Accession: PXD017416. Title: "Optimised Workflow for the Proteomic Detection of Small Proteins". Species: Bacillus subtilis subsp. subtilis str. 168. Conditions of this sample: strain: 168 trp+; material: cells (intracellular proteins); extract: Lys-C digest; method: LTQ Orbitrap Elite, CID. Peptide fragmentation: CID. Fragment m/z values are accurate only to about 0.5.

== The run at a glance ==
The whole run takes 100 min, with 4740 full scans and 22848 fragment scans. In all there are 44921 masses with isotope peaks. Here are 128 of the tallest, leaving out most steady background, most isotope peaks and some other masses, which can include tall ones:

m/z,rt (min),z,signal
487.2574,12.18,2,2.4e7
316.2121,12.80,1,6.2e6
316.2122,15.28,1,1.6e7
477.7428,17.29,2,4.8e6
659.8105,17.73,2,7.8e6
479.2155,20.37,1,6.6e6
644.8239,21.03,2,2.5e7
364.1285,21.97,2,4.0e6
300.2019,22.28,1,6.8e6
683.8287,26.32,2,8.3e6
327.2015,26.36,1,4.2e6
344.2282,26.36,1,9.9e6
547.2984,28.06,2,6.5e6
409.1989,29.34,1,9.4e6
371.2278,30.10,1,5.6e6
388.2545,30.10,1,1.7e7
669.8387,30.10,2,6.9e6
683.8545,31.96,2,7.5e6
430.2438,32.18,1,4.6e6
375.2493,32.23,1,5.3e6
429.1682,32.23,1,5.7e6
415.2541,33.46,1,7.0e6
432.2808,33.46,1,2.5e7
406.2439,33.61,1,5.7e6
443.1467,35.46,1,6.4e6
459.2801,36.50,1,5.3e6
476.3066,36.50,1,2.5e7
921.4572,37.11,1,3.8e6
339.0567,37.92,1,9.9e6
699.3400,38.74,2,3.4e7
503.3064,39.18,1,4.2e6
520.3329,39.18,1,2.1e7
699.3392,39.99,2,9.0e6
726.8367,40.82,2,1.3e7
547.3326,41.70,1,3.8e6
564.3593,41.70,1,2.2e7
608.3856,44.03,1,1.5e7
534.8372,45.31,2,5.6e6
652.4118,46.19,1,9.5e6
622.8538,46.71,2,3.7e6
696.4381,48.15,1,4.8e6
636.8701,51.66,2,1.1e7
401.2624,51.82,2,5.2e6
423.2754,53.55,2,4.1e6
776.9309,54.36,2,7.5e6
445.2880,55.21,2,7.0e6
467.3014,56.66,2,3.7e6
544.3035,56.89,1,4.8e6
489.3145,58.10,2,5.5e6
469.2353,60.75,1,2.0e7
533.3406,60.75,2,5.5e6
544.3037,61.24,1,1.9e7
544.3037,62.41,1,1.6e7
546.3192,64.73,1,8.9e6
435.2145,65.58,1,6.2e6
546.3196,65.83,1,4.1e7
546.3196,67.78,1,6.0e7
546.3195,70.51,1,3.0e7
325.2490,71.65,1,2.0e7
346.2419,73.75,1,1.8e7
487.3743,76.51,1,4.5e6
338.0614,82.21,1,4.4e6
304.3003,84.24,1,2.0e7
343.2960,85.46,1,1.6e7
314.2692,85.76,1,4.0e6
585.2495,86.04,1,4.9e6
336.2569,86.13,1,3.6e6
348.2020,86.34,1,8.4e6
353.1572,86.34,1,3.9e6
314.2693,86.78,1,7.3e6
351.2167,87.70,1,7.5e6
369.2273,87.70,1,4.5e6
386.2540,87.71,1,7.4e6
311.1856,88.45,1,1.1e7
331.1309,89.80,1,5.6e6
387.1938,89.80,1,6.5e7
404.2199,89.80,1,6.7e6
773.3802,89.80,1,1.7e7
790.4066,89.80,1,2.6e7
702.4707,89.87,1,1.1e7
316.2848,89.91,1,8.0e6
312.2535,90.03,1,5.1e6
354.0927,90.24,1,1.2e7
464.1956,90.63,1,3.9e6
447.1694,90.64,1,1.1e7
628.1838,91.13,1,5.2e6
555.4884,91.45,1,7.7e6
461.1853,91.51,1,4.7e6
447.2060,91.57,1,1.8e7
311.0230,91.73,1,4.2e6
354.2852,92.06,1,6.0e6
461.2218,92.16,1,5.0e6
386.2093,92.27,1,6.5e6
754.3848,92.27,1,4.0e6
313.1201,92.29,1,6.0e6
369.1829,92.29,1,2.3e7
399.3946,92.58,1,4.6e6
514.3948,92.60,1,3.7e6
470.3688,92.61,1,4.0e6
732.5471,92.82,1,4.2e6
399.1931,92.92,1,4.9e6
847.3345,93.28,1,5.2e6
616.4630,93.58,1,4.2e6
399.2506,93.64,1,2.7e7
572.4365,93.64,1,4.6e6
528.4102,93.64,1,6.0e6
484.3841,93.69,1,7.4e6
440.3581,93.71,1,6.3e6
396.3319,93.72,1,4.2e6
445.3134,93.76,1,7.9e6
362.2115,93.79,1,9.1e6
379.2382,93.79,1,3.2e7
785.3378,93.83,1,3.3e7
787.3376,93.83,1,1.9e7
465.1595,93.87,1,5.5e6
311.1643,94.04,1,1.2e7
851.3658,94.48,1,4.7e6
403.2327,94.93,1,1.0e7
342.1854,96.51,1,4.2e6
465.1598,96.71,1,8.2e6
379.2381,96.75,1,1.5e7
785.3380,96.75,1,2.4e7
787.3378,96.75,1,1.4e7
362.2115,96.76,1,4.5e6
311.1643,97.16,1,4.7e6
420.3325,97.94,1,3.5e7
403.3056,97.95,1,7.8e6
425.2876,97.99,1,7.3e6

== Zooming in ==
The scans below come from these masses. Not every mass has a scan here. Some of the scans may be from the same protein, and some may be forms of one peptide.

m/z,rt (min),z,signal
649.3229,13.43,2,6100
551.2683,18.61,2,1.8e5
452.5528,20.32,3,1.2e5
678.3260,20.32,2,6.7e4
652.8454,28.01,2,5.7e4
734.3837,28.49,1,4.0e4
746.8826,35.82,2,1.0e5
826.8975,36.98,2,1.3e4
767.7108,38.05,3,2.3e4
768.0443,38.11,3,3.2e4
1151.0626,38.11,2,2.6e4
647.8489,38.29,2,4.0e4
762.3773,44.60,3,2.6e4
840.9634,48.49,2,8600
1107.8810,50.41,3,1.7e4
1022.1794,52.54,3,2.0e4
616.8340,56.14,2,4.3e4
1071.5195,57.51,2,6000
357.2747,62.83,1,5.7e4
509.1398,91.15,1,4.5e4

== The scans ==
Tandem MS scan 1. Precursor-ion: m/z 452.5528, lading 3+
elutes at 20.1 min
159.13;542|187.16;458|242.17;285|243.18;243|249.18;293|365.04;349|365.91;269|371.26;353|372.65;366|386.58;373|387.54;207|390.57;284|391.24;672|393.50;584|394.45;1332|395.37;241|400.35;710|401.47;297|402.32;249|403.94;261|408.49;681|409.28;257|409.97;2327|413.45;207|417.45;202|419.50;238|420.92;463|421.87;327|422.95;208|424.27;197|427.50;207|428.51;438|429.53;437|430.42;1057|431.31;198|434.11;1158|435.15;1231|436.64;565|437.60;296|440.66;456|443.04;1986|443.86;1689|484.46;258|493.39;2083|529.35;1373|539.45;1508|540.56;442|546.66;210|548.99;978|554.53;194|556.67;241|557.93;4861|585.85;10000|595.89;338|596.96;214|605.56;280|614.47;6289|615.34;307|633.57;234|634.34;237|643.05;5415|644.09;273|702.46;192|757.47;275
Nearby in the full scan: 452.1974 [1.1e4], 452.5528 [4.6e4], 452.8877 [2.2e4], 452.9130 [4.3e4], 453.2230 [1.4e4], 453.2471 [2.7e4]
Candidates:
- AGLELQEEDHSK - 0.99
From: Protein AroA(G) (aroA, P39912)
Matched peaks:
159.13;542 = unknown|187.16;458 = unknown|242.17;285 = b3|243.18;243 = unknown|249.18;293 = unknown|365.04;349 = unknown|365.91;269 = unknown|371.26;353 = unknown|372.65;366 = unknown|386.58;373 = unknown|387.54;207 = unknown|390.57;284 = unknown|391.24;672 = unknown|393.50;584 = unknown|394.45;1332 = unknown|395.37;241 = unknown|400.35;710 = unknown|401.47;297 = unknown|402.32;249 = unknown|403.94;261 = unknown|408.49;681 = unknown|409.28;257 = unknown|409.97;2327 = y10³⁺|413.45;207 = unknown|417.45;202 = unknown|419.50;238 = unknown|420.92;463 = unknown|421.87;327 = unknown|422.95;208 = unknown|424.27;197 = unknown|427.50;207 = unknown|428.51;438 = unknown|429.53;437 = unknown|430.42;1057 = unknown|431.31;198 = unknown|434.11;1158 = unknown|435.15;1231 = unknown|436.64;565 = unknown|437.60;296 = unknown|440.66;456 = unknown|443.04;1986 = unknown|443.86;1689 = unknown|484.46;258 = unknown|493.39;2083 = y8²⁺ or b9²⁺|529.35;1373 = unknown|539.45;1508 = unknown|540.56;442 = unknown|546.66;210 = unknown|548.99;978 = y9-H2O²⁺|554.53;194 = unknown|556.67;241 = unknown|557.93;4861 = y9²⁺|585.85;10000 = unknown|595.89;338 = unknown|596.96;214 = unknown|605.56;280 = unknown|614.47;6289 = y10²⁺|615.34;307 = unknown|633.57;234 = unknown|634.34;237 = unknown|643.05;5415 = y11²⁺|644.09;273 = unknown|702.46;192 = unknown|757.47;275 = unknown

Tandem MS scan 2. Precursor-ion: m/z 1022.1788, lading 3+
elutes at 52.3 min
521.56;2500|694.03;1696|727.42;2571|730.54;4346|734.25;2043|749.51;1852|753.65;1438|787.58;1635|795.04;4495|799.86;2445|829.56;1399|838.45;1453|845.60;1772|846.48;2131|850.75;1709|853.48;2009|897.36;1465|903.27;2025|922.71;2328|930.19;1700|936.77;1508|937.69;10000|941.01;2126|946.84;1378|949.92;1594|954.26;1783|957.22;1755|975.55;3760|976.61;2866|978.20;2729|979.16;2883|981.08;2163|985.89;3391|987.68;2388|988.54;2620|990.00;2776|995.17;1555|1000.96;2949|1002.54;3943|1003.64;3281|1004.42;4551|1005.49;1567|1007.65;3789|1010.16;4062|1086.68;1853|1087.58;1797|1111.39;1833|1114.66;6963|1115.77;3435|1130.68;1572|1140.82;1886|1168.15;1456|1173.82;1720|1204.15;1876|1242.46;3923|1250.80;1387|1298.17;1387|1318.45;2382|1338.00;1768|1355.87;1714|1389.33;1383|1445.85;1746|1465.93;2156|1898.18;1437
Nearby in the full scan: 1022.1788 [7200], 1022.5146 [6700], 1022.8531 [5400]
Candidates:
- IGDGEQRFIVGPC[Carbamidomethyl]AVESYEQVAEVAAAAK - 0.60
- IGDGQQRFIVGPC[Carbamidomethyl]AVESYEQVAEVAAAAK selected as M+1 - 0.25
From: Protein AroA(G) (aroA, P39912) (or a close relative), if the peptide is right
Matched peaks, assuming the first:
521.56;2500 = unknown|694.03;1696 = unknown|727.42;2571 = unknown|730.54;4346 = y8|734.25;2043 = unknown|749.51;1852 = unknown|753.65;1438 = unknown|787.58;1635 = unknown|795.04;4495 = unknown|799.86;2445 = unknown|829.56;1399 = y9|838.45;1453 = unknown|845.60;1772 = unknown|846.48;2131 = unknown|850.75;1709 = unknown|853.48;2009 = unknown|897.36;1465 = unknown|903.27;2025 = b8|922.71;2328 = unknown|930.19;1700 = unknown|936.77;1508 = unknown|937.69;10000 = unknown|941.01;2126 = unknown|946.84;1378 = y18²⁺|949.92;1594 = unknown|954.26;1783 = unknown|957.22;1755 = unknown|975.55;3760 = y19²⁺|976.61;2866 = unknown|978.20;2729 = unknown|979.16;2883 = unknown|981.08;2163 = b18-H2O²⁺|985.89;3391 = unknown|987.68;2388 = unknown|988.54;2620 = a9|990.00;2776 = b18²⁺|995.17;1555 = unknown|1000.96;2949 = unknown|1002.54;3943 = unknown|1003.64;3281 = unknown|1004.42;4551 = unknown|1005.49;1567 = unknown|1007.65;3789 = unknown|1010.16;4062 = unknown|1086.68;1853 = y11|1087.58;1797 = unknown|1111.39;1833 = unknown|1114.66;6963 = unknown|1115.77;3435 = unknown|1130.68;1572 = unknown|1140.82;1886 = unknown|1168.15;1456 = b21²⁺|1173.82;1720 = unknown|1204.15;1876 = unknown|1242.46;3923 = unknown|1250.80;1387 = unknown|1298.17;1387 = unknown|1318.45;2382 = unknown|1338.00;1768 = unknown|1355.87;1714 = unknown|1389.33;1383 = unknown|1445.85;1746 = unknown|1465.93;2156 = unknown|1898.18;1437 = unknown

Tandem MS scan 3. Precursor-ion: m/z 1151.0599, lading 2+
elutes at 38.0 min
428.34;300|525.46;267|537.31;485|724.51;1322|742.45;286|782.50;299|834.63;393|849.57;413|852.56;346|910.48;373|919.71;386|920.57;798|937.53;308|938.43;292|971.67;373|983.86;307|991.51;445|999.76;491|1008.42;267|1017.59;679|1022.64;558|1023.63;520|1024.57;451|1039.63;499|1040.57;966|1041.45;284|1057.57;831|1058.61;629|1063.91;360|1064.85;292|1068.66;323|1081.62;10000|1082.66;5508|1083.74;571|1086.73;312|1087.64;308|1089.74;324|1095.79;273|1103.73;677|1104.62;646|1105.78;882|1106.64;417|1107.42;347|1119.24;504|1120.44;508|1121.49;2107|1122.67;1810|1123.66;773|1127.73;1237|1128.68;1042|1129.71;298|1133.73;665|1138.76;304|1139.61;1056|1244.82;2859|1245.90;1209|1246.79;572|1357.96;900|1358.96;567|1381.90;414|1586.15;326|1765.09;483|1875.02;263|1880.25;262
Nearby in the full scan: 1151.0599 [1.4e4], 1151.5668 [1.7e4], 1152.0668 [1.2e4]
Candidates:
- ANQNSSNDLLVPGAAQAIDQM[Oxidation]K - 0.90
From: Small, acid-soluble spore protein B (sspB, P04832)
Matched peaks:
428.34;300 = b4|525.46;267 = unknown|537.31;485 = y4|724.51;1322 = unknown|742.45;286 = unknown|782.50;299 = unknown|834.63;393 = unknown|849.57;413 = y7|852.56;346 = unknown|910.48;373 = unknown|919.71;386 = unknown|920.57;798 = y8|937.53;308 = unknown|938.43;292 = unknown|971.67;373 = unknown|983.86;307 = unknown|991.51;445 = y9|999.76;491 = unknown|1008.42;267 = unknown|1017.59;679 = unknown|1022.64;558 = unknown|1023.63;520 = unknown|1024.57;451 = unknown|1039.63;499 = b10-H2O|1040.57;966 = b10-NH3|1041.45;284 = b10-NH3+i|1057.57;831 = b10|1058.61;629 = unknown|1063.91;360 = unknown|1064.85;292 = unknown|1068.66;323 = unknown|1081.62;10000 = unknown|1082.66;5508 = unknown|1083.74;571 = unknown|1086.73;312 = unknown|1087.64;308 = unknown|1089.74;324 = unknown|1095.79;273 = unknown|1103.73;677 = unknown|1104.62;646 = unknown|1105.78;882 = unknown|1106.64;417 = unknown|1107.42;347 = unknown|1119.24;504 = unknown|1120.44;508 = unknown|1121.49;2107 = unknown|1122.67;1810 = unknown|1123.66;773 = unknown|1127.73;1237 = y11-H2O|1128.68;1042 = y11-H2O+i|1129.71;298 = unknown|1133.73;665 = unknown|1138.76;304 = b11-H2O|1139.61;1056 = b11-NH3|1244.82;2859 = y12|1245.90;1209 = y12+i|1246.79;572 = unknown|1357.96;900 = y13|1358.96;567 = y13+i|1381.90;414 = b14|1586.15;326 = y15|1765.09;483 = b18|1875.02;263 = unknown|1880.25;262 = unknown

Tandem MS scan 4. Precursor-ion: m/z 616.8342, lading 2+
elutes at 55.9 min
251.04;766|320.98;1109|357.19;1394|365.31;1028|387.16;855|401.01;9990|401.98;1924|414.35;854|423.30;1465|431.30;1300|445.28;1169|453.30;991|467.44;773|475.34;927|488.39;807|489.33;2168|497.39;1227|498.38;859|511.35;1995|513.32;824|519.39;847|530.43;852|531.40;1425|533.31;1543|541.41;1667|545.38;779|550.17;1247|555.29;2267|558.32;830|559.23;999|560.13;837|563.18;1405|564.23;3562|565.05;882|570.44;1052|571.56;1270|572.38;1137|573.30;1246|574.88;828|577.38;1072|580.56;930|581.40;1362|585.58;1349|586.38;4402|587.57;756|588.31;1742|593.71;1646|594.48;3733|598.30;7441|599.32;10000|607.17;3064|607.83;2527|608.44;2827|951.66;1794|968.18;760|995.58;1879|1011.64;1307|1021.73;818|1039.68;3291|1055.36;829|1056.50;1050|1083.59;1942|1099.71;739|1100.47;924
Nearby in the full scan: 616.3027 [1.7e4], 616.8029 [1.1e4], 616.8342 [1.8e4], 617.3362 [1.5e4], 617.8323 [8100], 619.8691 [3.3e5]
Candidates: not identified

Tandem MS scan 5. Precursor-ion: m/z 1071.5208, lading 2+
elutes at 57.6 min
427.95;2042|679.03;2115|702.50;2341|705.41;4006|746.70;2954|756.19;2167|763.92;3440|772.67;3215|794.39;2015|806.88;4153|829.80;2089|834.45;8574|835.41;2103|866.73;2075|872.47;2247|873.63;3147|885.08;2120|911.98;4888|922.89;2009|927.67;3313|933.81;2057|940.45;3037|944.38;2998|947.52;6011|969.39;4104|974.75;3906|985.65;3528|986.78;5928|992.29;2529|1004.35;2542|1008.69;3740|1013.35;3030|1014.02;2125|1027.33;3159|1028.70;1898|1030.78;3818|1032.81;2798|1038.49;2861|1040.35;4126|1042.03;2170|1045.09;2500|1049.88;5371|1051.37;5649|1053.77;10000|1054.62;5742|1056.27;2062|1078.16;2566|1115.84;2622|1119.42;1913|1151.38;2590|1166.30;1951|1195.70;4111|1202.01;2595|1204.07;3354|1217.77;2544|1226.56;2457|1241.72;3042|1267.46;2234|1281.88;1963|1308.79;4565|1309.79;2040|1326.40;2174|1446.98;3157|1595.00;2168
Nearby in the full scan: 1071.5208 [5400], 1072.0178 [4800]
Candidates:
- AAYDQFEQELLETSQELK - 0.60
From: Uncharacterized protein YfjA (yfjA, O31558), if the peptide is right
Matched peaks:
427.95;2042 = unknown|679.03;2115 = unknown|702.50;2341 = unknown|705.41;4006 = y6|746.70;2954 = unknown|756.19;2167 = unknown|763.92;3440 = unknown|772.67;3215 = unknown|794.39;2015 = unknown|806.88;4153 = unknown|829.80;2089 = unknown|834.45;8574 = y7|835.41;2103 = y7+i|866.73;2075 = unknown|872.47;2247 = unknown|873.63;3147 = unknown|885.08;2120 = unknown|911.98;4888 = unknown|922.89;2009 = unknown|927.67;3313 = unknown|933.81;2057 = unknown|940.45;3037 = unknown|944.38;2998 = unknown|947.52;6011 = y8|969.39;4104 = unknown|974.75;3906 = unknown|985.65;3528 = unknown|986.78;5928 = unknown|992.29;2529 = unknown|1004.35;2542 = unknown|1008.69;3740 = unknown|1013.35;3030 = unknown|1014.02;2125 = unknown|1027.33;3159 = unknown|1028.70;1898 = unknown|1030.78;3818 = unknown|1032.81;2798 = unknown|1038.49;2861 = unknown|1040.35;4126 = unknown|1042.03;2170 = unknown|1045.09;2500 = unknown|1049.88;5371 = unknown|1051.37;5649 = unknown|1053.77;10000 = unknown|1054.62;5742 = unknown|1056.27;2062 = unknown|1078.16;2566 = unknown|1115.84;2622 = unknown|1119.42;1913 = unknown|1151.38;2590 = unknown|1166.30;1951 = unknown|1195.70;4111 = b10|1202.01;2595 = unknown|1204.07;3354 = unknown|1217.77;2544 = unknown|1226.56;2457 = unknown|1241.72;3042 = unknown|1267.46;2234 = unknown|1281.88;1963 = unknown|1308.79;4565 = b11|1309.79;2040 = b11+i|1326.40;2174 = unknown|1446.98;3157 = y12|1595.00;2168 = unknown

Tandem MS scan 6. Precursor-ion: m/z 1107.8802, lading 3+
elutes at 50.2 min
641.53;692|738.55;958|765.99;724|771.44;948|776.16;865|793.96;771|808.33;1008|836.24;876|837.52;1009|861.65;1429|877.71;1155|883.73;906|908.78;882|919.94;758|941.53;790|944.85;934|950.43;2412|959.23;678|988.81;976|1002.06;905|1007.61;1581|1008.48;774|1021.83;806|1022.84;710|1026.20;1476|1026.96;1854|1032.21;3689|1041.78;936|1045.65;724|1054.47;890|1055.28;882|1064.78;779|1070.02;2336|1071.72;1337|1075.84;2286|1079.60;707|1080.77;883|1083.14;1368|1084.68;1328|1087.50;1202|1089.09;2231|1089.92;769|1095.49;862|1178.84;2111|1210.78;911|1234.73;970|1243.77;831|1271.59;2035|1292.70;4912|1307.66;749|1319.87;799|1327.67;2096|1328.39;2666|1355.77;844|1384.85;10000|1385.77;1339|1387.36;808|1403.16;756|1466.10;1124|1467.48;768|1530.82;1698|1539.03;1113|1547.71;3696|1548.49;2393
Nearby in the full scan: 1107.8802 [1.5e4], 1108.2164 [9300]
Candidates:
- NIPTSKSEKVMVQLDEVDQN[Deamidated]DLVAIYENE - 0.65
- NIPTSKSEKVMVQLDEVDQ[Deamidated]NDLVAIYENE - 0.10
- NIPTSKSEKVMVQ[Deamidated]LDEVDQNDLVAIYENE - 0.10
From: Bifunctional protein PyrR (pyrR, P39765)
Matched peaks, assuming the first:
641.53;692 = b6|738.55;958 = y6|765.99;724 = unknown|771.44;948 = unknown|776.16;865 = unknown|793.96;771 = unknown|808.33;1008 = unknown|836.24;876 = b15²⁺|837.52;1009 = y7|861.65;1429 = unknown|877.71;1155 = unknown|883.73;906 = unknown|908.78;882 = unknown|919.94;758 = unknown|941.53;790 = unknown|944.85;934 = unknown|950.43;2412 = y8|959.23;678 = unknown|988.81;976 = unknown|1002.06;905 = unknown|1007.61;1581 = b18²⁺|1008.48;774 = unknown|1021.83;806 = unknown|1022.84;710 = unknown|1026.20;1476 = unknown|1026.96;1854 = unknown|1032.21;3689 = y27³⁺|1041.78;936 = unknown|1045.65;724 = unknown|1054.47;890 = unknown|1055.28;882 = unknown|1064.78;779 = unknown|1070.02;2336 = y28³⁺|1071.72;1337 = b19²⁺|1075.84;2286 = unknown|1079.60;707 = unknown|1080.77;883 = unknown|1083.14;1368 = unknown|1084.68;1328 = b10|1087.50;1202 = unknown|1089.09;2231 = unknown|1089.92;769 = unknown|1095.49;862 = unknown|1178.84;2111 = unknown|1210.78;911 = unknown|1234.73;970 = unknown|1243.77;831 = unknown|1271.59;2035 = unknown|1292.70;4912 = b23²⁺|1307.66;749 = unknown|1319.87;799 = unknown|1327.67;2096 = unknown|1328.39;2666 = b24²⁺|1355.77;844 = unknown|1384.85;10000 = b25²⁺|1385.77;1339 = unknown|1387.36;808 = unknown|1403.16;756 = unknown|1466.10;1124 = b26²⁺|1467.48;768 = unknown|1530.82;1698 = b27²⁺|1539.03;1113 = unknown|1547.71;3696 = y27²⁺|1548.49;2393 = unknown

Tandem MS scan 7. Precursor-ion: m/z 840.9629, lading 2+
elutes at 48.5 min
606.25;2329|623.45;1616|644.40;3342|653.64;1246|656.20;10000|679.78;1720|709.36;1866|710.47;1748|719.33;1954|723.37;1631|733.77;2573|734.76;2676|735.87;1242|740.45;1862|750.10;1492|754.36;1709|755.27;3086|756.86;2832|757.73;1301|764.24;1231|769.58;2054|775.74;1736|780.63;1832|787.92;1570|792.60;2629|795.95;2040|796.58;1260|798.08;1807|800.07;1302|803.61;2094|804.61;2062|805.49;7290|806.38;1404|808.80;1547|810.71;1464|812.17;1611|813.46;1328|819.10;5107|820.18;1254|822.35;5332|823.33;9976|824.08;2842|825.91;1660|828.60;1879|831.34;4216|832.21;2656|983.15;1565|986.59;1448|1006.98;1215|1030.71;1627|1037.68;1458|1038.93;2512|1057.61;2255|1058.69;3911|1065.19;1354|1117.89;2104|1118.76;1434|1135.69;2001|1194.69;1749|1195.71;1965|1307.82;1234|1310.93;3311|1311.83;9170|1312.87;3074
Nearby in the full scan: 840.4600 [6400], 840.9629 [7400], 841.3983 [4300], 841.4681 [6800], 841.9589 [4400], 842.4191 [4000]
Candidates: no confident match

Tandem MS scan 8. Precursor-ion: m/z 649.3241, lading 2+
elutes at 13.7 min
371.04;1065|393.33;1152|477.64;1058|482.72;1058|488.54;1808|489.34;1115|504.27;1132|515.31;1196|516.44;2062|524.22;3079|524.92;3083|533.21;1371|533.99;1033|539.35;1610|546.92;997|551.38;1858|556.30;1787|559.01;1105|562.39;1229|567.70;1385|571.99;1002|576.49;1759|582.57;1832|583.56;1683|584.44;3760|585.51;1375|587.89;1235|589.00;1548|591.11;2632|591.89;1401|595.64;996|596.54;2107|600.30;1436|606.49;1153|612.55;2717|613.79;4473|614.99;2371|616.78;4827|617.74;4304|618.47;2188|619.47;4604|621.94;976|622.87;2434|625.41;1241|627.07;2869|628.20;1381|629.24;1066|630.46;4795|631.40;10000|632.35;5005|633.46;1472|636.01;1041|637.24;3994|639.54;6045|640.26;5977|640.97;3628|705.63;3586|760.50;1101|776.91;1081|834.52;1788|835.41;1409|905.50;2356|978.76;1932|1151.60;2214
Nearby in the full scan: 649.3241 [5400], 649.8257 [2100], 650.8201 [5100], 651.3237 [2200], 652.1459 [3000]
Candidates:
- YSAAAEEVRSSK - 0.99
From: Uncharacterized protein YfjA (yfjA, O31558)
Matched peaks:
371.04;1065 = unknown|393.33;1152 = b4|477.64;1058 = unknown|482.72;1058 = unknown|488.54;1808 = unknown|489.34;1115 = unknown|504.27;1132 = unknown|515.31;1196 = unknown|516.44;2062 = unknown|524.22;3079 = unknown|524.92;3083 = unknown|533.21;1371 = unknown|533.99;1033 = unknown|539.35;1610 = unknown|546.92;997 = unknown|551.38;1858 = unknown|556.30;1787 = unknown|559.01;1105 = unknown|562.39;1229 = unknown|567.70;1385 = unknown|571.99;1002 = unknown|576.49;1759 = y5|582.57;1832 = unknown|583.56;1683 = unknown|584.44;3760 = unknown|585.51;1375 = unknown|587.89;1235 = unknown|589.00;1548 = unknown|591.11;2632 = unknown|591.89;1401 = unknown|595.64;996 = unknown|596.54;2107 = unknown|600.30;1436 = unknown|606.49;1153 = unknown|612.55;2717 = unknown|613.79;4473 = unknown|614.99;2371 = unknown|616.78;4827 = unknown|617.74;4304 = unknown|618.47;2188 = unknown|619.47;4604 = unknown|621.94;976 = unknown|622.87;2434 = unknown|625.41;1241 = unknown|627.07;2869 = unknown|628.20;1381 = unknown|629.24;1066 = unknown|630.46;4795 = unknown|631.40;10000 = unknown|632.35;5005 = unknown|633.46;1472 = unknown|636.01;1041 = unknown|637.24;3994 = unknown|639.54;6045 = unknown|640.26;5977 = precursor-H2O²⁺|640.97;3628 = unknown|705.63;3586 = y6|760.50;1101 = unknown|776.91;1081 = unknown|834.52;1788 = y7|835.41;1409 = unknown|905.50;2356 = y8|978.76;1932 = unknown|1151.60;2214 = b11

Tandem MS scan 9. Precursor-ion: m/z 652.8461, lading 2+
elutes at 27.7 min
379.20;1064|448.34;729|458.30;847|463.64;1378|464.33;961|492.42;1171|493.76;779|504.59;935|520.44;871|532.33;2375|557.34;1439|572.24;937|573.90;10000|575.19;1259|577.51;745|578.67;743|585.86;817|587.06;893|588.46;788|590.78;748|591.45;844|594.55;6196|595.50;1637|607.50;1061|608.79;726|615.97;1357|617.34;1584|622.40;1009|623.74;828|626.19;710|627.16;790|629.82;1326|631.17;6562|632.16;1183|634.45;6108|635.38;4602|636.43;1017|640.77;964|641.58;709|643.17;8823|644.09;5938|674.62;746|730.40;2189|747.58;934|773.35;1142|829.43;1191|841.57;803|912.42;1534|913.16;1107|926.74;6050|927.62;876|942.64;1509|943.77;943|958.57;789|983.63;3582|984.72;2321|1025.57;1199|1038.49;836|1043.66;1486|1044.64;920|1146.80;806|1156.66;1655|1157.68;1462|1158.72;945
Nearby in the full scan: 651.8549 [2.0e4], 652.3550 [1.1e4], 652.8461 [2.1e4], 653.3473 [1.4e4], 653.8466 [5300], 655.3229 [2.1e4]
Candidates:
- SAYGPVVVAQN[Deamidated]AK - 0.50
- SAYGPVVVAQ[Deamidated]NAK - 0.45
The peaks do not settle the modification site.
From: Pyruvate kinase (pyk, P80885)
Matched peaks, assuming the first:
379.20;1064 = b4|448.34;729 = a5|458.30;847 = b5-H2O|463.64;1378 = unknown|464.33;961 = unknown|492.42;1171 = y10²⁺|493.76;779 = unknown|504.59;935 = unknown|520.44;871 = unknown|532.33;2375 = y5|557.34;1439 = b6-H2O|572.24;937 = unknown|573.90;10000 = y11²⁺|575.19;1259 = b6|577.51;745 = unknown|578.67;743 = unknown|585.86;817 = unknown|587.06;893 = unknown|588.46;788 = unknown|590.78;748 = unknown|591.45;844 = unknown|594.55;6196 = unknown|595.50;1637 = unknown|607.50;1061 = unknown|608.79;726 = unknown|615.97;1357 = unknown|617.34;1584 = unknown|622.40;1009 = unknown|623.74;828 = unknown|626.19;710 = unknown|627.16;790 = unknown|629.82;1326 = unknown|631.17;6562 = y6|632.16;1183 = y6+i|634.45;6108 = unknown|635.38;4602 = unknown|636.43;1017 = unknown|640.77;964 = unknown|641.58;709 = unknown|643.17;8823 = unknown|644.09;5938 = unknown|674.62;746 = b7|730.40;2189 = y7|747.58;934 = unknown|773.35;1142 = b8|829.43;1191 = y8|841.57;803 = unknown|912.42;1534 = unknown|913.16;1107 = unknown|926.74;6050 = y9|927.62;876 = y9+i|942.64;1509 = unknown|943.77;943 = unknown|958.57;789 = unknown|983.63;3582 = y10|984.72;2321 = y10+i|1025.57;1199 = unknown|1038.49;836 = unknown|1043.66;1486 = unknown|1044.64;920 = unknown|1146.80;806 = y11|1156.66;1655 = unknown|1157.68;1462 = unknown|1158.72;945 = unknown

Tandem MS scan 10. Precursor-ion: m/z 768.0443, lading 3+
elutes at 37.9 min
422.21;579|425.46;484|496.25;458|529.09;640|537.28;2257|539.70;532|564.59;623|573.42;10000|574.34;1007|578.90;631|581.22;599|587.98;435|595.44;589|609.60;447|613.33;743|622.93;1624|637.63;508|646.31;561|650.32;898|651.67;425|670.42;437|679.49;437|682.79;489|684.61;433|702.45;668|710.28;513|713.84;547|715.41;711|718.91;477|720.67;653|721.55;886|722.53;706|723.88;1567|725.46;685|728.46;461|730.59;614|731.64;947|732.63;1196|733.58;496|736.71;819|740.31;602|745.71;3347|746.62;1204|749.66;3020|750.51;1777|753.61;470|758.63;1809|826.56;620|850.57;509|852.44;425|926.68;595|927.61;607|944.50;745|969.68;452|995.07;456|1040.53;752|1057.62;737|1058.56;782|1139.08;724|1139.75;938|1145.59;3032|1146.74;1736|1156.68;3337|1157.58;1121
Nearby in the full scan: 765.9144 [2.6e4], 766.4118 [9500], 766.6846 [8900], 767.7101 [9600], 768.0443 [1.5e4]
Candidates:
- ANQNSSNDLLVPGAAQAIDQM[Oxidation]K selected as M+1 - 0.99
From: Small, acid-soluble spore protein B (sspB, P04832)
Matched peaks:
422.21;579 = y3|425.46;484 = unknown|496.25;458 = unknown|529.09;640 = unknown|537.28;2257 = y4|539.70;532 = unknown|564.59;623 = unknown|573.42;10000 = y11²⁺|574.34;1007 = unknown|578.90;631 = b11²⁺|581.22;599 = unknown|587.98;435 = unknown|595.44;589 = unknown|609.60;447 = unknown|613.33;743 = unknown|622.93;1624 = y12²⁺|637.63;508 = unknown|646.31;561 = unknown|650.32;898 = y5|651.67;425 = unknown|670.42;437 = unknown|679.49;437 = y13²⁺|682.79;489 = unknown|684.61;433 = unknown|702.45;668 = unknown|710.28;513 = unknown|713.84;547 = unknown|715.41;711 = unknown|718.91;477 = unknown|720.67;653 = unknown|721.55;886 = y6|722.53;706 = unknown|723.88;1567 = unknown|725.46;685 = unknown|728.46;461 = unknown|730.59;614 = unknown|731.64;947 = unknown|732.63;1196 = unknown|733.58;496 = unknown|736.71;819 = unknown|740.31;602 = unknown|745.71;3347 = unknown|746.62;1204 = unknown|749.66;3020 = unknown|750.51;1777 = unknown|753.61;470 = unknown|758.63;1809 = unknown|826.56;620 = b17²⁺|850.57;509 = y16²⁺|852.44;425 = unknown|926.68;595 = unknown|927.61;607 = unknown|944.50;745 = b9|969.68;452 = unknown|995.07;456 = unknown|1040.53;752 = b10-NH3|1057.62;737 = b10|1058.56;782 = y20²⁺|1139.08;724 = unknown|1139.75;938 = unknown|1145.59;3032 = y11|1146.74;1736 = y11+i|1156.68;3337 = b11|1157.58;1121 = b11+i

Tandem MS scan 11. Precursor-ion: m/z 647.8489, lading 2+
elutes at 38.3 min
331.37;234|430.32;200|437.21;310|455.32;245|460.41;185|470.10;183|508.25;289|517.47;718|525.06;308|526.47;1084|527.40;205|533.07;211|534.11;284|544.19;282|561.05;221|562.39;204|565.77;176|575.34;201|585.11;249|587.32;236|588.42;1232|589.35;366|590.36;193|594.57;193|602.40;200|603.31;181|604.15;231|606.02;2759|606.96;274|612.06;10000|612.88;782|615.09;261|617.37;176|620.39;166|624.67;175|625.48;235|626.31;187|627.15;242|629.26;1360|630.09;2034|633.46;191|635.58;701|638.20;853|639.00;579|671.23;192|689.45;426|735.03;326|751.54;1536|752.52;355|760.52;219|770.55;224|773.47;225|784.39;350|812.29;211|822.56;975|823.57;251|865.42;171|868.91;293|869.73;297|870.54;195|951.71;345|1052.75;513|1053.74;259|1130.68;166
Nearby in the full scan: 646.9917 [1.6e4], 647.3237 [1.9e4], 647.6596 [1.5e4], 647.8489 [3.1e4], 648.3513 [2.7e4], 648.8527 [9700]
Candidates:
- ELTEAYASVLAK - 0.99
From: Protein YxiC (yxiC, P42295)
Matched peaks:
331.37;234 = y3|430.32;200 = unknown|437.21;310 = unknown|455.32;245 = b4-H2O|460.41;185 = unknown|470.10;183 = unknown|508.25;289 = unknown|517.47;718 = y5|525.06;308 = unknown|526.47;1084 = b5-H2O|527.40;205 = b5-H2O+i|533.07;211 = unknown|534.11;284 = unknown|544.19;282 = unknown|561.05;221 = unknown|562.39;204 = unknown|565.77;176 = unknown|575.34;201 = unknown|585.11;249 = unknown|587.32;236 = unknown|588.42;1232 = y6|589.35;366 = y6+i|590.36;193 = unknown|594.57;193 = unknown|602.40;200 = unknown|603.31;181 = unknown|604.15;231 = unknown|606.02;2759 = unknown|606.96;274 = unknown|612.06;10000 = unknown|612.88;782 = unknown|615.09;261 = unknown|617.37;176 = unknown|620.39;166 = unknown|624.67;175 = unknown|625.48;235 = unknown|626.31;187 = unknown|627.15;242 = unknown|629.26;1360 = unknown|630.09;2034 = unknown|633.46;191 = unknown|635.58;701 = unknown|638.20;853 = unknown|639.00;579 = unknown|671.23;192 = unknown|689.45;426 = b6-H2O|735.03;326 = unknown|751.54;1536 = y7|752.52;355 = y7+i|760.52;219 = b7-H2O|770.55;224 = unknown|773.47;225 = unknown|784.39;350 = unknown|812.29;211 = unknown|822.56;975 = y8|823.57;251 = y8+i|865.42;171 = unknown|868.91;293 = unknown|869.73;297 = unknown|870.54;195 = unknown|951.71;345 = y9|1052.75;513 = y10|1053.74;259 = y10+i|1130.68;166 = b11-H2O

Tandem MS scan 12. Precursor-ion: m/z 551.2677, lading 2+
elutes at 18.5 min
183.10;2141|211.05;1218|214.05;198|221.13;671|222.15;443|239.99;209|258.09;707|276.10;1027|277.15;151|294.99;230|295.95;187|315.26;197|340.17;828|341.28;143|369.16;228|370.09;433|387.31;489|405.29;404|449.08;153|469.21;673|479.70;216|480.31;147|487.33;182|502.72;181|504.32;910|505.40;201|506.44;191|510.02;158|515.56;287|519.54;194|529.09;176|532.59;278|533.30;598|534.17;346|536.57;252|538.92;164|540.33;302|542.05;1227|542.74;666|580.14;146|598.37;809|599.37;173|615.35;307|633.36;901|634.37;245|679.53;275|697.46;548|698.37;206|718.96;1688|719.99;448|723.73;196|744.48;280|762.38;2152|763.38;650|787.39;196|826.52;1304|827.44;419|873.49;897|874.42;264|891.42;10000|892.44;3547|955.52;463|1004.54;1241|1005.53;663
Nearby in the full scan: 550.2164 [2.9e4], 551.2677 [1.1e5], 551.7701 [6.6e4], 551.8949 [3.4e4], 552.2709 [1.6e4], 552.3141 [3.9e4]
Candidates:
- PIEEEVEEK - 0.99
From: Peptide methionine sulfoxide reductase MsrB (msrB, P54155)
Matched peaks:
183.10;2141 = a2|211.05;1218 = b2|214.05;198 = unknown|221.13;671 = unknown|222.15;443 = unknown|239.99;209 = unknown|258.09;707 = y2-H2O|276.10;1027 = y2|277.15;151 = unknown|294.99;230 = unknown|295.95;187 = unknown|315.26;197 = unknown|340.17;828 = b3|341.28;143 = unknown|369.16;228 = unknown|370.09;433 = unknown|387.31;489 = y3-H2O|405.29;404 = y3|449.08;153 = unknown|469.21;673 = b4|479.70;216 = unknown|480.31;147 = unknown|487.33;182 = unknown|502.72;181 = unknown|504.32;910 = y4|505.40;201 = y4+i|506.44;191 = unknown|510.02;158 = unknown|515.56;287 = unknown|519.54;194 = unknown|529.09;176 = unknown|532.59;278 = unknown|533.30;598 = unknown|534.17;346 = unknown|536.57;252 = unknown|538.92;164 = unknown|540.33;302 = unknown|542.05;1227 = precursor-H2O²⁺|542.74;666 = unknown|580.14;146 = unknown|598.37;809 = b5|599.37;173 = b5+i|615.35;307 = y5-H2O|633.36;901 = y5|634.37;245 = y5+i|679.53;275 = unknown|697.46;548 = b6|698.37;206 = b6+i|718.96;1688 = unknown|719.99;448 = unknown|723.73;196 = unknown|744.48;280 = y6-H2O|762.38;2152 = y6|763.38;650 = y6+i|787.39;196 = unknown|826.52;1304 = b7|827.44;419 = b7+i|873.49;897 = y7-H2O|874.42;264 = unknown|891.42;10000 = y7|892.44;3547 = y7+i|955.52;463 = b8|1004.54;1241 = y8|1005.53;663 = y8+i

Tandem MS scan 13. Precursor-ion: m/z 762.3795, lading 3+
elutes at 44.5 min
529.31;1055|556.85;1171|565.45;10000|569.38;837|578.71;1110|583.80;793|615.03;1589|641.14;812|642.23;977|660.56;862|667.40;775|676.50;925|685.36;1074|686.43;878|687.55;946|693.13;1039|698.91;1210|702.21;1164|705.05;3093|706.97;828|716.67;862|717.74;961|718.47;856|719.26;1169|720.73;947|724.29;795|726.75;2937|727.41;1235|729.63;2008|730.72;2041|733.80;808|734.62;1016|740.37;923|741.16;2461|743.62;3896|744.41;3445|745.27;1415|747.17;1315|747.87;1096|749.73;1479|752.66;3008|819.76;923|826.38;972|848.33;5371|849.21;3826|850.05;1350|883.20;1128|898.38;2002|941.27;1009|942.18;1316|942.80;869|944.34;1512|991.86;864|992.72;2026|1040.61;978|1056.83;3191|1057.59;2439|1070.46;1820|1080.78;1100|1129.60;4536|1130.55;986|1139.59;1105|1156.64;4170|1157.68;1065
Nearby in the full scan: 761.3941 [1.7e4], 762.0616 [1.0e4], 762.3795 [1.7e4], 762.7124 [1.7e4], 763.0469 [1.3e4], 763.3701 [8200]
Candidates:
- ANQNSSNDLLVPGAAQAIDQMK - 0.90
From: Small, acid-soluble spore protein B (sspB, P04832)
Matched peaks:
529.31;1055 = unknown|556.85;1171 = unknown|565.45;10000 = y11²⁺|569.38;837 = unknown|578.71;1110 = unknown|583.80;793 = unknown|615.03;1589 = y12²⁺|641.14;812 = unknown|642.23;977 = unknown|660.56;862 = unknown|667.40;775 = unknown|676.50;925 = unknown|685.36;1074 = unknown|686.43;878 = unknown|687.55;946 = unknown|693.13;1039 = unknown|698.91;1210 = unknown|702.21;1164 = unknown|705.05;3093 = unknown|706.97;828 = unknown|716.67;862 = unknown|717.74;961 = unknown|718.47;856 = unknown|719.26;1169 = unknown|720.73;947 = unknown|724.29;795 = unknown|726.75;2937 = unknown|727.41;1235 = unknown|729.63;2008 = unknown|730.72;2041 = unknown|733.80;808 = unknown|734.62;1016 = unknown|740.37;923 = unknown|741.16;2461 = unknown|743.62;3896 = unknown|744.41;3445 = unknown|745.27;1415 = unknown|747.17;1315 = unknown|747.87;1096 = unknown|749.73;1479 = unknown|752.66;3008 = unknown|819.76;923 = unknown|826.38;972 = b17²⁺|848.33;5371 = unknown|849.21;3826 = unknown|850.05;1350 = unknown|883.20;1128 = b18²⁺|898.38;2002 = unknown|941.27;1009 = unknown|942.18;1316 = unknown|942.80;869 = unknown|944.34;1512 = b9|991.86;864 = unknown|992.72;2026 = unknown|1040.61;978 = unknown|1056.83;3191 = unknown|1057.59;2439 = unknown|1070.46;1820 = unknown|1080.78;1100 = unknown|1129.60;4536 = y11|1130.55;986 = y11+i|1139.59;1105 = unknown|1156.64;4170 = b11|1157.68;1065 = b11+i

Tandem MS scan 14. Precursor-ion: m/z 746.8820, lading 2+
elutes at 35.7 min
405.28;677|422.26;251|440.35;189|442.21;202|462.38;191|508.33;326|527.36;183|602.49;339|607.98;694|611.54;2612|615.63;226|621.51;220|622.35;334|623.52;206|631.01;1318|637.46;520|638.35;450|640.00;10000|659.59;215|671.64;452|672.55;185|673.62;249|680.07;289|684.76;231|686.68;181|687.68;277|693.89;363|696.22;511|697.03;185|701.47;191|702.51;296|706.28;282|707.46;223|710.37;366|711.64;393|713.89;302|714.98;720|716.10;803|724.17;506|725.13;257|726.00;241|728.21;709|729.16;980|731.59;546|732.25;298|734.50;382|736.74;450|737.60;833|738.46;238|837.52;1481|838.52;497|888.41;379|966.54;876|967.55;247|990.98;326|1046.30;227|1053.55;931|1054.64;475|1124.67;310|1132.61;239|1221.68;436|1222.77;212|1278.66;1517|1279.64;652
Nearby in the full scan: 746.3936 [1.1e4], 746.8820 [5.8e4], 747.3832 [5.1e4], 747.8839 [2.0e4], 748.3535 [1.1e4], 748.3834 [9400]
Candidates:
- TIGPASESIEM[Oxidation]LTK - 0.99
From: Pyruvate kinase (pyk, P80885)
Matched peaks:
405.28;677 = unknown|422.26;251 = b5-H2O|440.35;189 = b5|442.21;202 = unknown|462.38;191 = unknown|508.33;326 = y4|527.36;183 = b6|602.49;339 = unknown|607.98;694 = unknown|611.54;2612 = y11²⁺|615.63;226 = unknown|621.51;220 = unknown|622.35;334 = unknown|623.52;206 = unknown|631.01;1318 = y12-H2O²⁺|637.46;520 = y5|638.35;450 = unknown|640.00;10000 = y12²⁺|659.59;215 = unknown|671.64;452 = unknown|672.55;185 = unknown|673.62;249 = unknown|680.07;289 = unknown|684.76;231 = unknown|686.68;181 = unknown|687.68;277 = unknown|693.89;363 = unknown|696.22;511 = unknown|697.03;185 = unknown|701.47;191 = unknown|702.51;296 = unknown|706.28;282 = unknown|707.46;223 = unknown|710.37;366 = unknown|711.64;393 = unknown|713.89;302 = unknown|714.98;720 = unknown|716.10;803 = unknown|724.17;506 = unknown|725.13;257 = unknown|726.00;241 = unknown|728.21;709 = unknown|729.16;980 = unknown|731.59;546 = unknown|732.25;298 = unknown|734.50;382 = unknown|736.74;450 = unknown|737.60;833 = precursor-H2O²⁺|738.46;238 = unknown|837.52;1481 = y7|838.52;497 = unknown|888.41;379 = unknown|966.54;876 = y8|967.55;247 = unknown|990.98;326 = unknown|1046.30;227 = unknown|1053.55;931 = y9|1054.64;475 = y9+i|1124.67;310 = y10|1132.61;239 = b11|1221.68;436 = y11|1222.77;212 = y11+i|1278.66;1517 = y12|1279.64;652 = y12+i

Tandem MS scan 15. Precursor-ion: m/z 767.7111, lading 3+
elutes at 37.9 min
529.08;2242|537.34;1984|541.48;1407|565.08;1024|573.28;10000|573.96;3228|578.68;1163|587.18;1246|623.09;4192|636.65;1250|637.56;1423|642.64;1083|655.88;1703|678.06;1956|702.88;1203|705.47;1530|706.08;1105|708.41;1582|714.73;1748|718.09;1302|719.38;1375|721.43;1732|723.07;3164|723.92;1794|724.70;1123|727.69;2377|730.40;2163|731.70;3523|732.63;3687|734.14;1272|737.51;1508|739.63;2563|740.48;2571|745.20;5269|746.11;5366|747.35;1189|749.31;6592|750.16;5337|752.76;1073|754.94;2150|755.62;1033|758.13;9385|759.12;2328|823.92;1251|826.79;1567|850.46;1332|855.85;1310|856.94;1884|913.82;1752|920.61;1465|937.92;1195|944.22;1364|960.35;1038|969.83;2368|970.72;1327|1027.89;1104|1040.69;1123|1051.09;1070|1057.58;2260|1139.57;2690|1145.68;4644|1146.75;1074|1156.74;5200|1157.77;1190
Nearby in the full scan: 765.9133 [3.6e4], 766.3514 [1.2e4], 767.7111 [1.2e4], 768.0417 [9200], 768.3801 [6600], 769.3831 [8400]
The same neutral mass as scan 3, in a different charge state and at about the same time. The peaks in common include that scan's b10, y4 and y8.
Candidates:
- ANQNSSNDLLVPGAAQAIDQM[Oxidation]K - 0.90
From: Small, acid-soluble spore protein B (sspB, P04832)
Matched peaks:
529.08;2242 = unknown|537.34;1984 = y4|541.48;1407 = unknown|565.08;1024 = unknown|573.28;10000 = y11²⁺|573.96;3228 = unknown|578.68;1163 = unknown|587.18;1246 = unknown|623.09;4192 = y12²⁺|636.65;1250 = unknown|637.56;1423 = unknown|642.64;1083 = unknown|655.88;1703 = b13²⁺|678.06;1956 = unknown|702.88;1203 = unknown|705.47;1530 = unknown|706.08;1105 = unknown|708.41;1582 = unknown|714.73;1748 = unknown|718.09;1302 = unknown|719.38;1375 = unknown|721.43;1732 = y6|723.07;3164 = unknown|723.92;1794 = unknown|724.70;1123 = unknown|727.69;2377 = unknown|730.40;2163 = unknown|731.70;3523 = unknown|732.63;3687 = unknown|734.14;1272 = unknown|737.51;1508 = unknown|739.63;2563 = unknown|740.48;2571 = unknown|745.20;5269 = unknown|746.11;5366 = unknown|747.35;1189 = unknown|749.31;6592 = unknown|750.16;5337 = unknown|752.76;1073 = unknown|754.94;2150 = unknown|755.62;1033 = unknown|758.13;9385 = unknown|759.12;2328 = unknown|823.92;1251 = unknown|826.79;1567 = b17²⁺|850.46;1332 = y16²⁺|855.85;1310 = unknown|856.94;1884 = unknown|913.82;1752 = unknown|920.61;1465 = y8|937.92;1195 = unknown|944.22;1364 = unknown|960.35;1038 = unknown|969.83;2368 = unknown|970.72;1327 = unknown|1027.89;1104 = unknown|1040.69;1123 = unknown|1051.09;1070 = unknown|1057.58;2260 = b10|1139.57;2690 = unknown|1145.68;4644 = y11|1146.75;1074 = y11+i|1156.74;5200 = b11|1157.77;1190 = b11+i

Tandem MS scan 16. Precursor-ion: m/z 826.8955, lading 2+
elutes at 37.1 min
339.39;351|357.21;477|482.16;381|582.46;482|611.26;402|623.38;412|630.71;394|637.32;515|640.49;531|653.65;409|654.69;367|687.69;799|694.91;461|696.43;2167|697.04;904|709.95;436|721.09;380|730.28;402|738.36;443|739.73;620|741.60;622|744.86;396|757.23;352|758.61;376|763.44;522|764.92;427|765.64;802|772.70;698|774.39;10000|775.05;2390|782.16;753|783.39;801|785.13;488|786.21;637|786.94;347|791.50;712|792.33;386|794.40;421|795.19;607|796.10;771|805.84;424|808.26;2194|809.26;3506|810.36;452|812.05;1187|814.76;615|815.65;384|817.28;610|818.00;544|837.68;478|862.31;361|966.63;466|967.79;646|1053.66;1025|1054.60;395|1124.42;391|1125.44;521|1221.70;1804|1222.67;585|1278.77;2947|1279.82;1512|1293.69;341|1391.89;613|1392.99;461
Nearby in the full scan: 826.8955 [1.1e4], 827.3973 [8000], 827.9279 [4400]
Against scan 14, this peptide measures about 160.03 Da heavier. Shared peaks include scan 14's y5, y7, y8, y9, y11 and y12.
Candidates:
- C[Carbamidomethyl]TIGPASESIEM[Oxidation]LTK - 0.99
From: Pyruvate kinase (pyk, P80885)
Matched peaks:
339.39;351 = unknown|357.21;477 = b3-H2O|482.16;381 = unknown|582.46;482 = b6-H2O|611.26;402 = unknown|623.38;412 = unknown|630.71;394 = unknown|637.32;515 = y5|640.49;531 = unknown|653.65;409 = unknown|654.69;367 = unknown|687.69;799 = unknown|694.91;461 = unknown|696.43;2167 = y13²⁺|697.04;904 = unknown|709.95;436 = unknown|721.09;380 = unknown|730.28;402 = unknown|738.36;443 = unknown|739.73;620 = unknown|741.60;622 = unknown|744.86;396 = unknown|757.23;352 = unknown|758.61;376 = unknown|763.44;522 = unknown|764.92;427 = unknown|765.64;802 = unknown|772.70;698 = unknown|774.39;10000 = unknown|775.05;2390 = unknown|782.16;753 = unknown|783.39;801 = unknown|785.13;488 = unknown|786.21;637 = unknown|786.94;347 = unknown|791.50;712 = unknown|792.33;386 = unknown|794.40;421 = unknown|795.19;607 = unknown|796.10;771 = unknown|805.84;424 = unknown|808.26;2194 = unknown|809.26;3506 = unknown|810.36;452 = unknown|812.05;1187 = unknown|814.76;615 = unknown|815.65;384 = unknown|817.28;610 = unknown|818.00;544 = precursor-H2O²⁺|837.68;478 = y7|862.31;361 = unknown|966.63;466 = y8|967.79;646 = unknown|1053.66;1025 = y9|1054.60;395 = y9+i|1124.42;391 = unknown|1125.44;521 = unknown|1221.70;1804 = y11|1222.67;585 = y11+i|1278.77;2947 = y12|1279.82;1512 = y12+i|1293.69;341 = unknown|1391.89;613 = y13|1392.99;461 = y13+i

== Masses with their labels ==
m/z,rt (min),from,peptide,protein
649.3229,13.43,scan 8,YSAAAEEVRSSK,yfjA
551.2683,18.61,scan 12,PIEEEVEEK,msrB
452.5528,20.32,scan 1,AGLELQEEDHSK,aroA
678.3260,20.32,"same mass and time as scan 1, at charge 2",AGLELQEEDHSK,aroA
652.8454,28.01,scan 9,SAYGPVVVAQN[Deamidated]AK (site uncertain),pyk
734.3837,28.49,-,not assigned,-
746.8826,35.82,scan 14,TIGPASESIEM[Oxidation]LTK,pyk
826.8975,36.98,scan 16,C[Carbamidomethyl]TIGPASESIEM[Oxidation]LTK,pyk
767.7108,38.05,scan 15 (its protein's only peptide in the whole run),ANQNSSNDLLVPGAAQAIDQM[Oxidation]K,sspB (rests on one peptide)
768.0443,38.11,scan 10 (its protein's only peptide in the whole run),ANQNSSNDLLVPGAAQAIDQM[Oxidation]K selected as M+1,sspB (rests on one peptide)
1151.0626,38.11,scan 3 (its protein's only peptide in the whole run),ANQNSSNDLLVPGAAQAIDQM[Oxidation]K,sspB (rests on one peptide)
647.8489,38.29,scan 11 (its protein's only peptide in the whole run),ELTEAYASVLAK,yxiC (rests on one peptide)
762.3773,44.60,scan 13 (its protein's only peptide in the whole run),ANQNSSNDLLVPGAAQAIDQMK,sspB (rests on one peptide)
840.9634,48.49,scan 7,not assigned,-
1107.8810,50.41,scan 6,NIPTSKSEKVMVQLDEVDQN[Deamidated]DLVAIYENE (uncertain),pyrR
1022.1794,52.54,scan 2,IGDGEQRFIVGPC[Carbamidomethyl]AVESYEQVAEVAAAAK (uncertain),"aroA (or a close relative), if the peptide is right"
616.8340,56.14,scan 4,not assigned,-
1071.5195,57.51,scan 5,AAYDQFEQELLETSQELK (uncertain),"yfjA, if the peptide is right"
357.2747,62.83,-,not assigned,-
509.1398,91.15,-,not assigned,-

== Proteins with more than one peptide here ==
- Scans 9, 14 and 16: 3 peptides of Pyruvate kinase (pyk, P80885). These scans cover residues 8-22 and 486-498 of its 585 residues.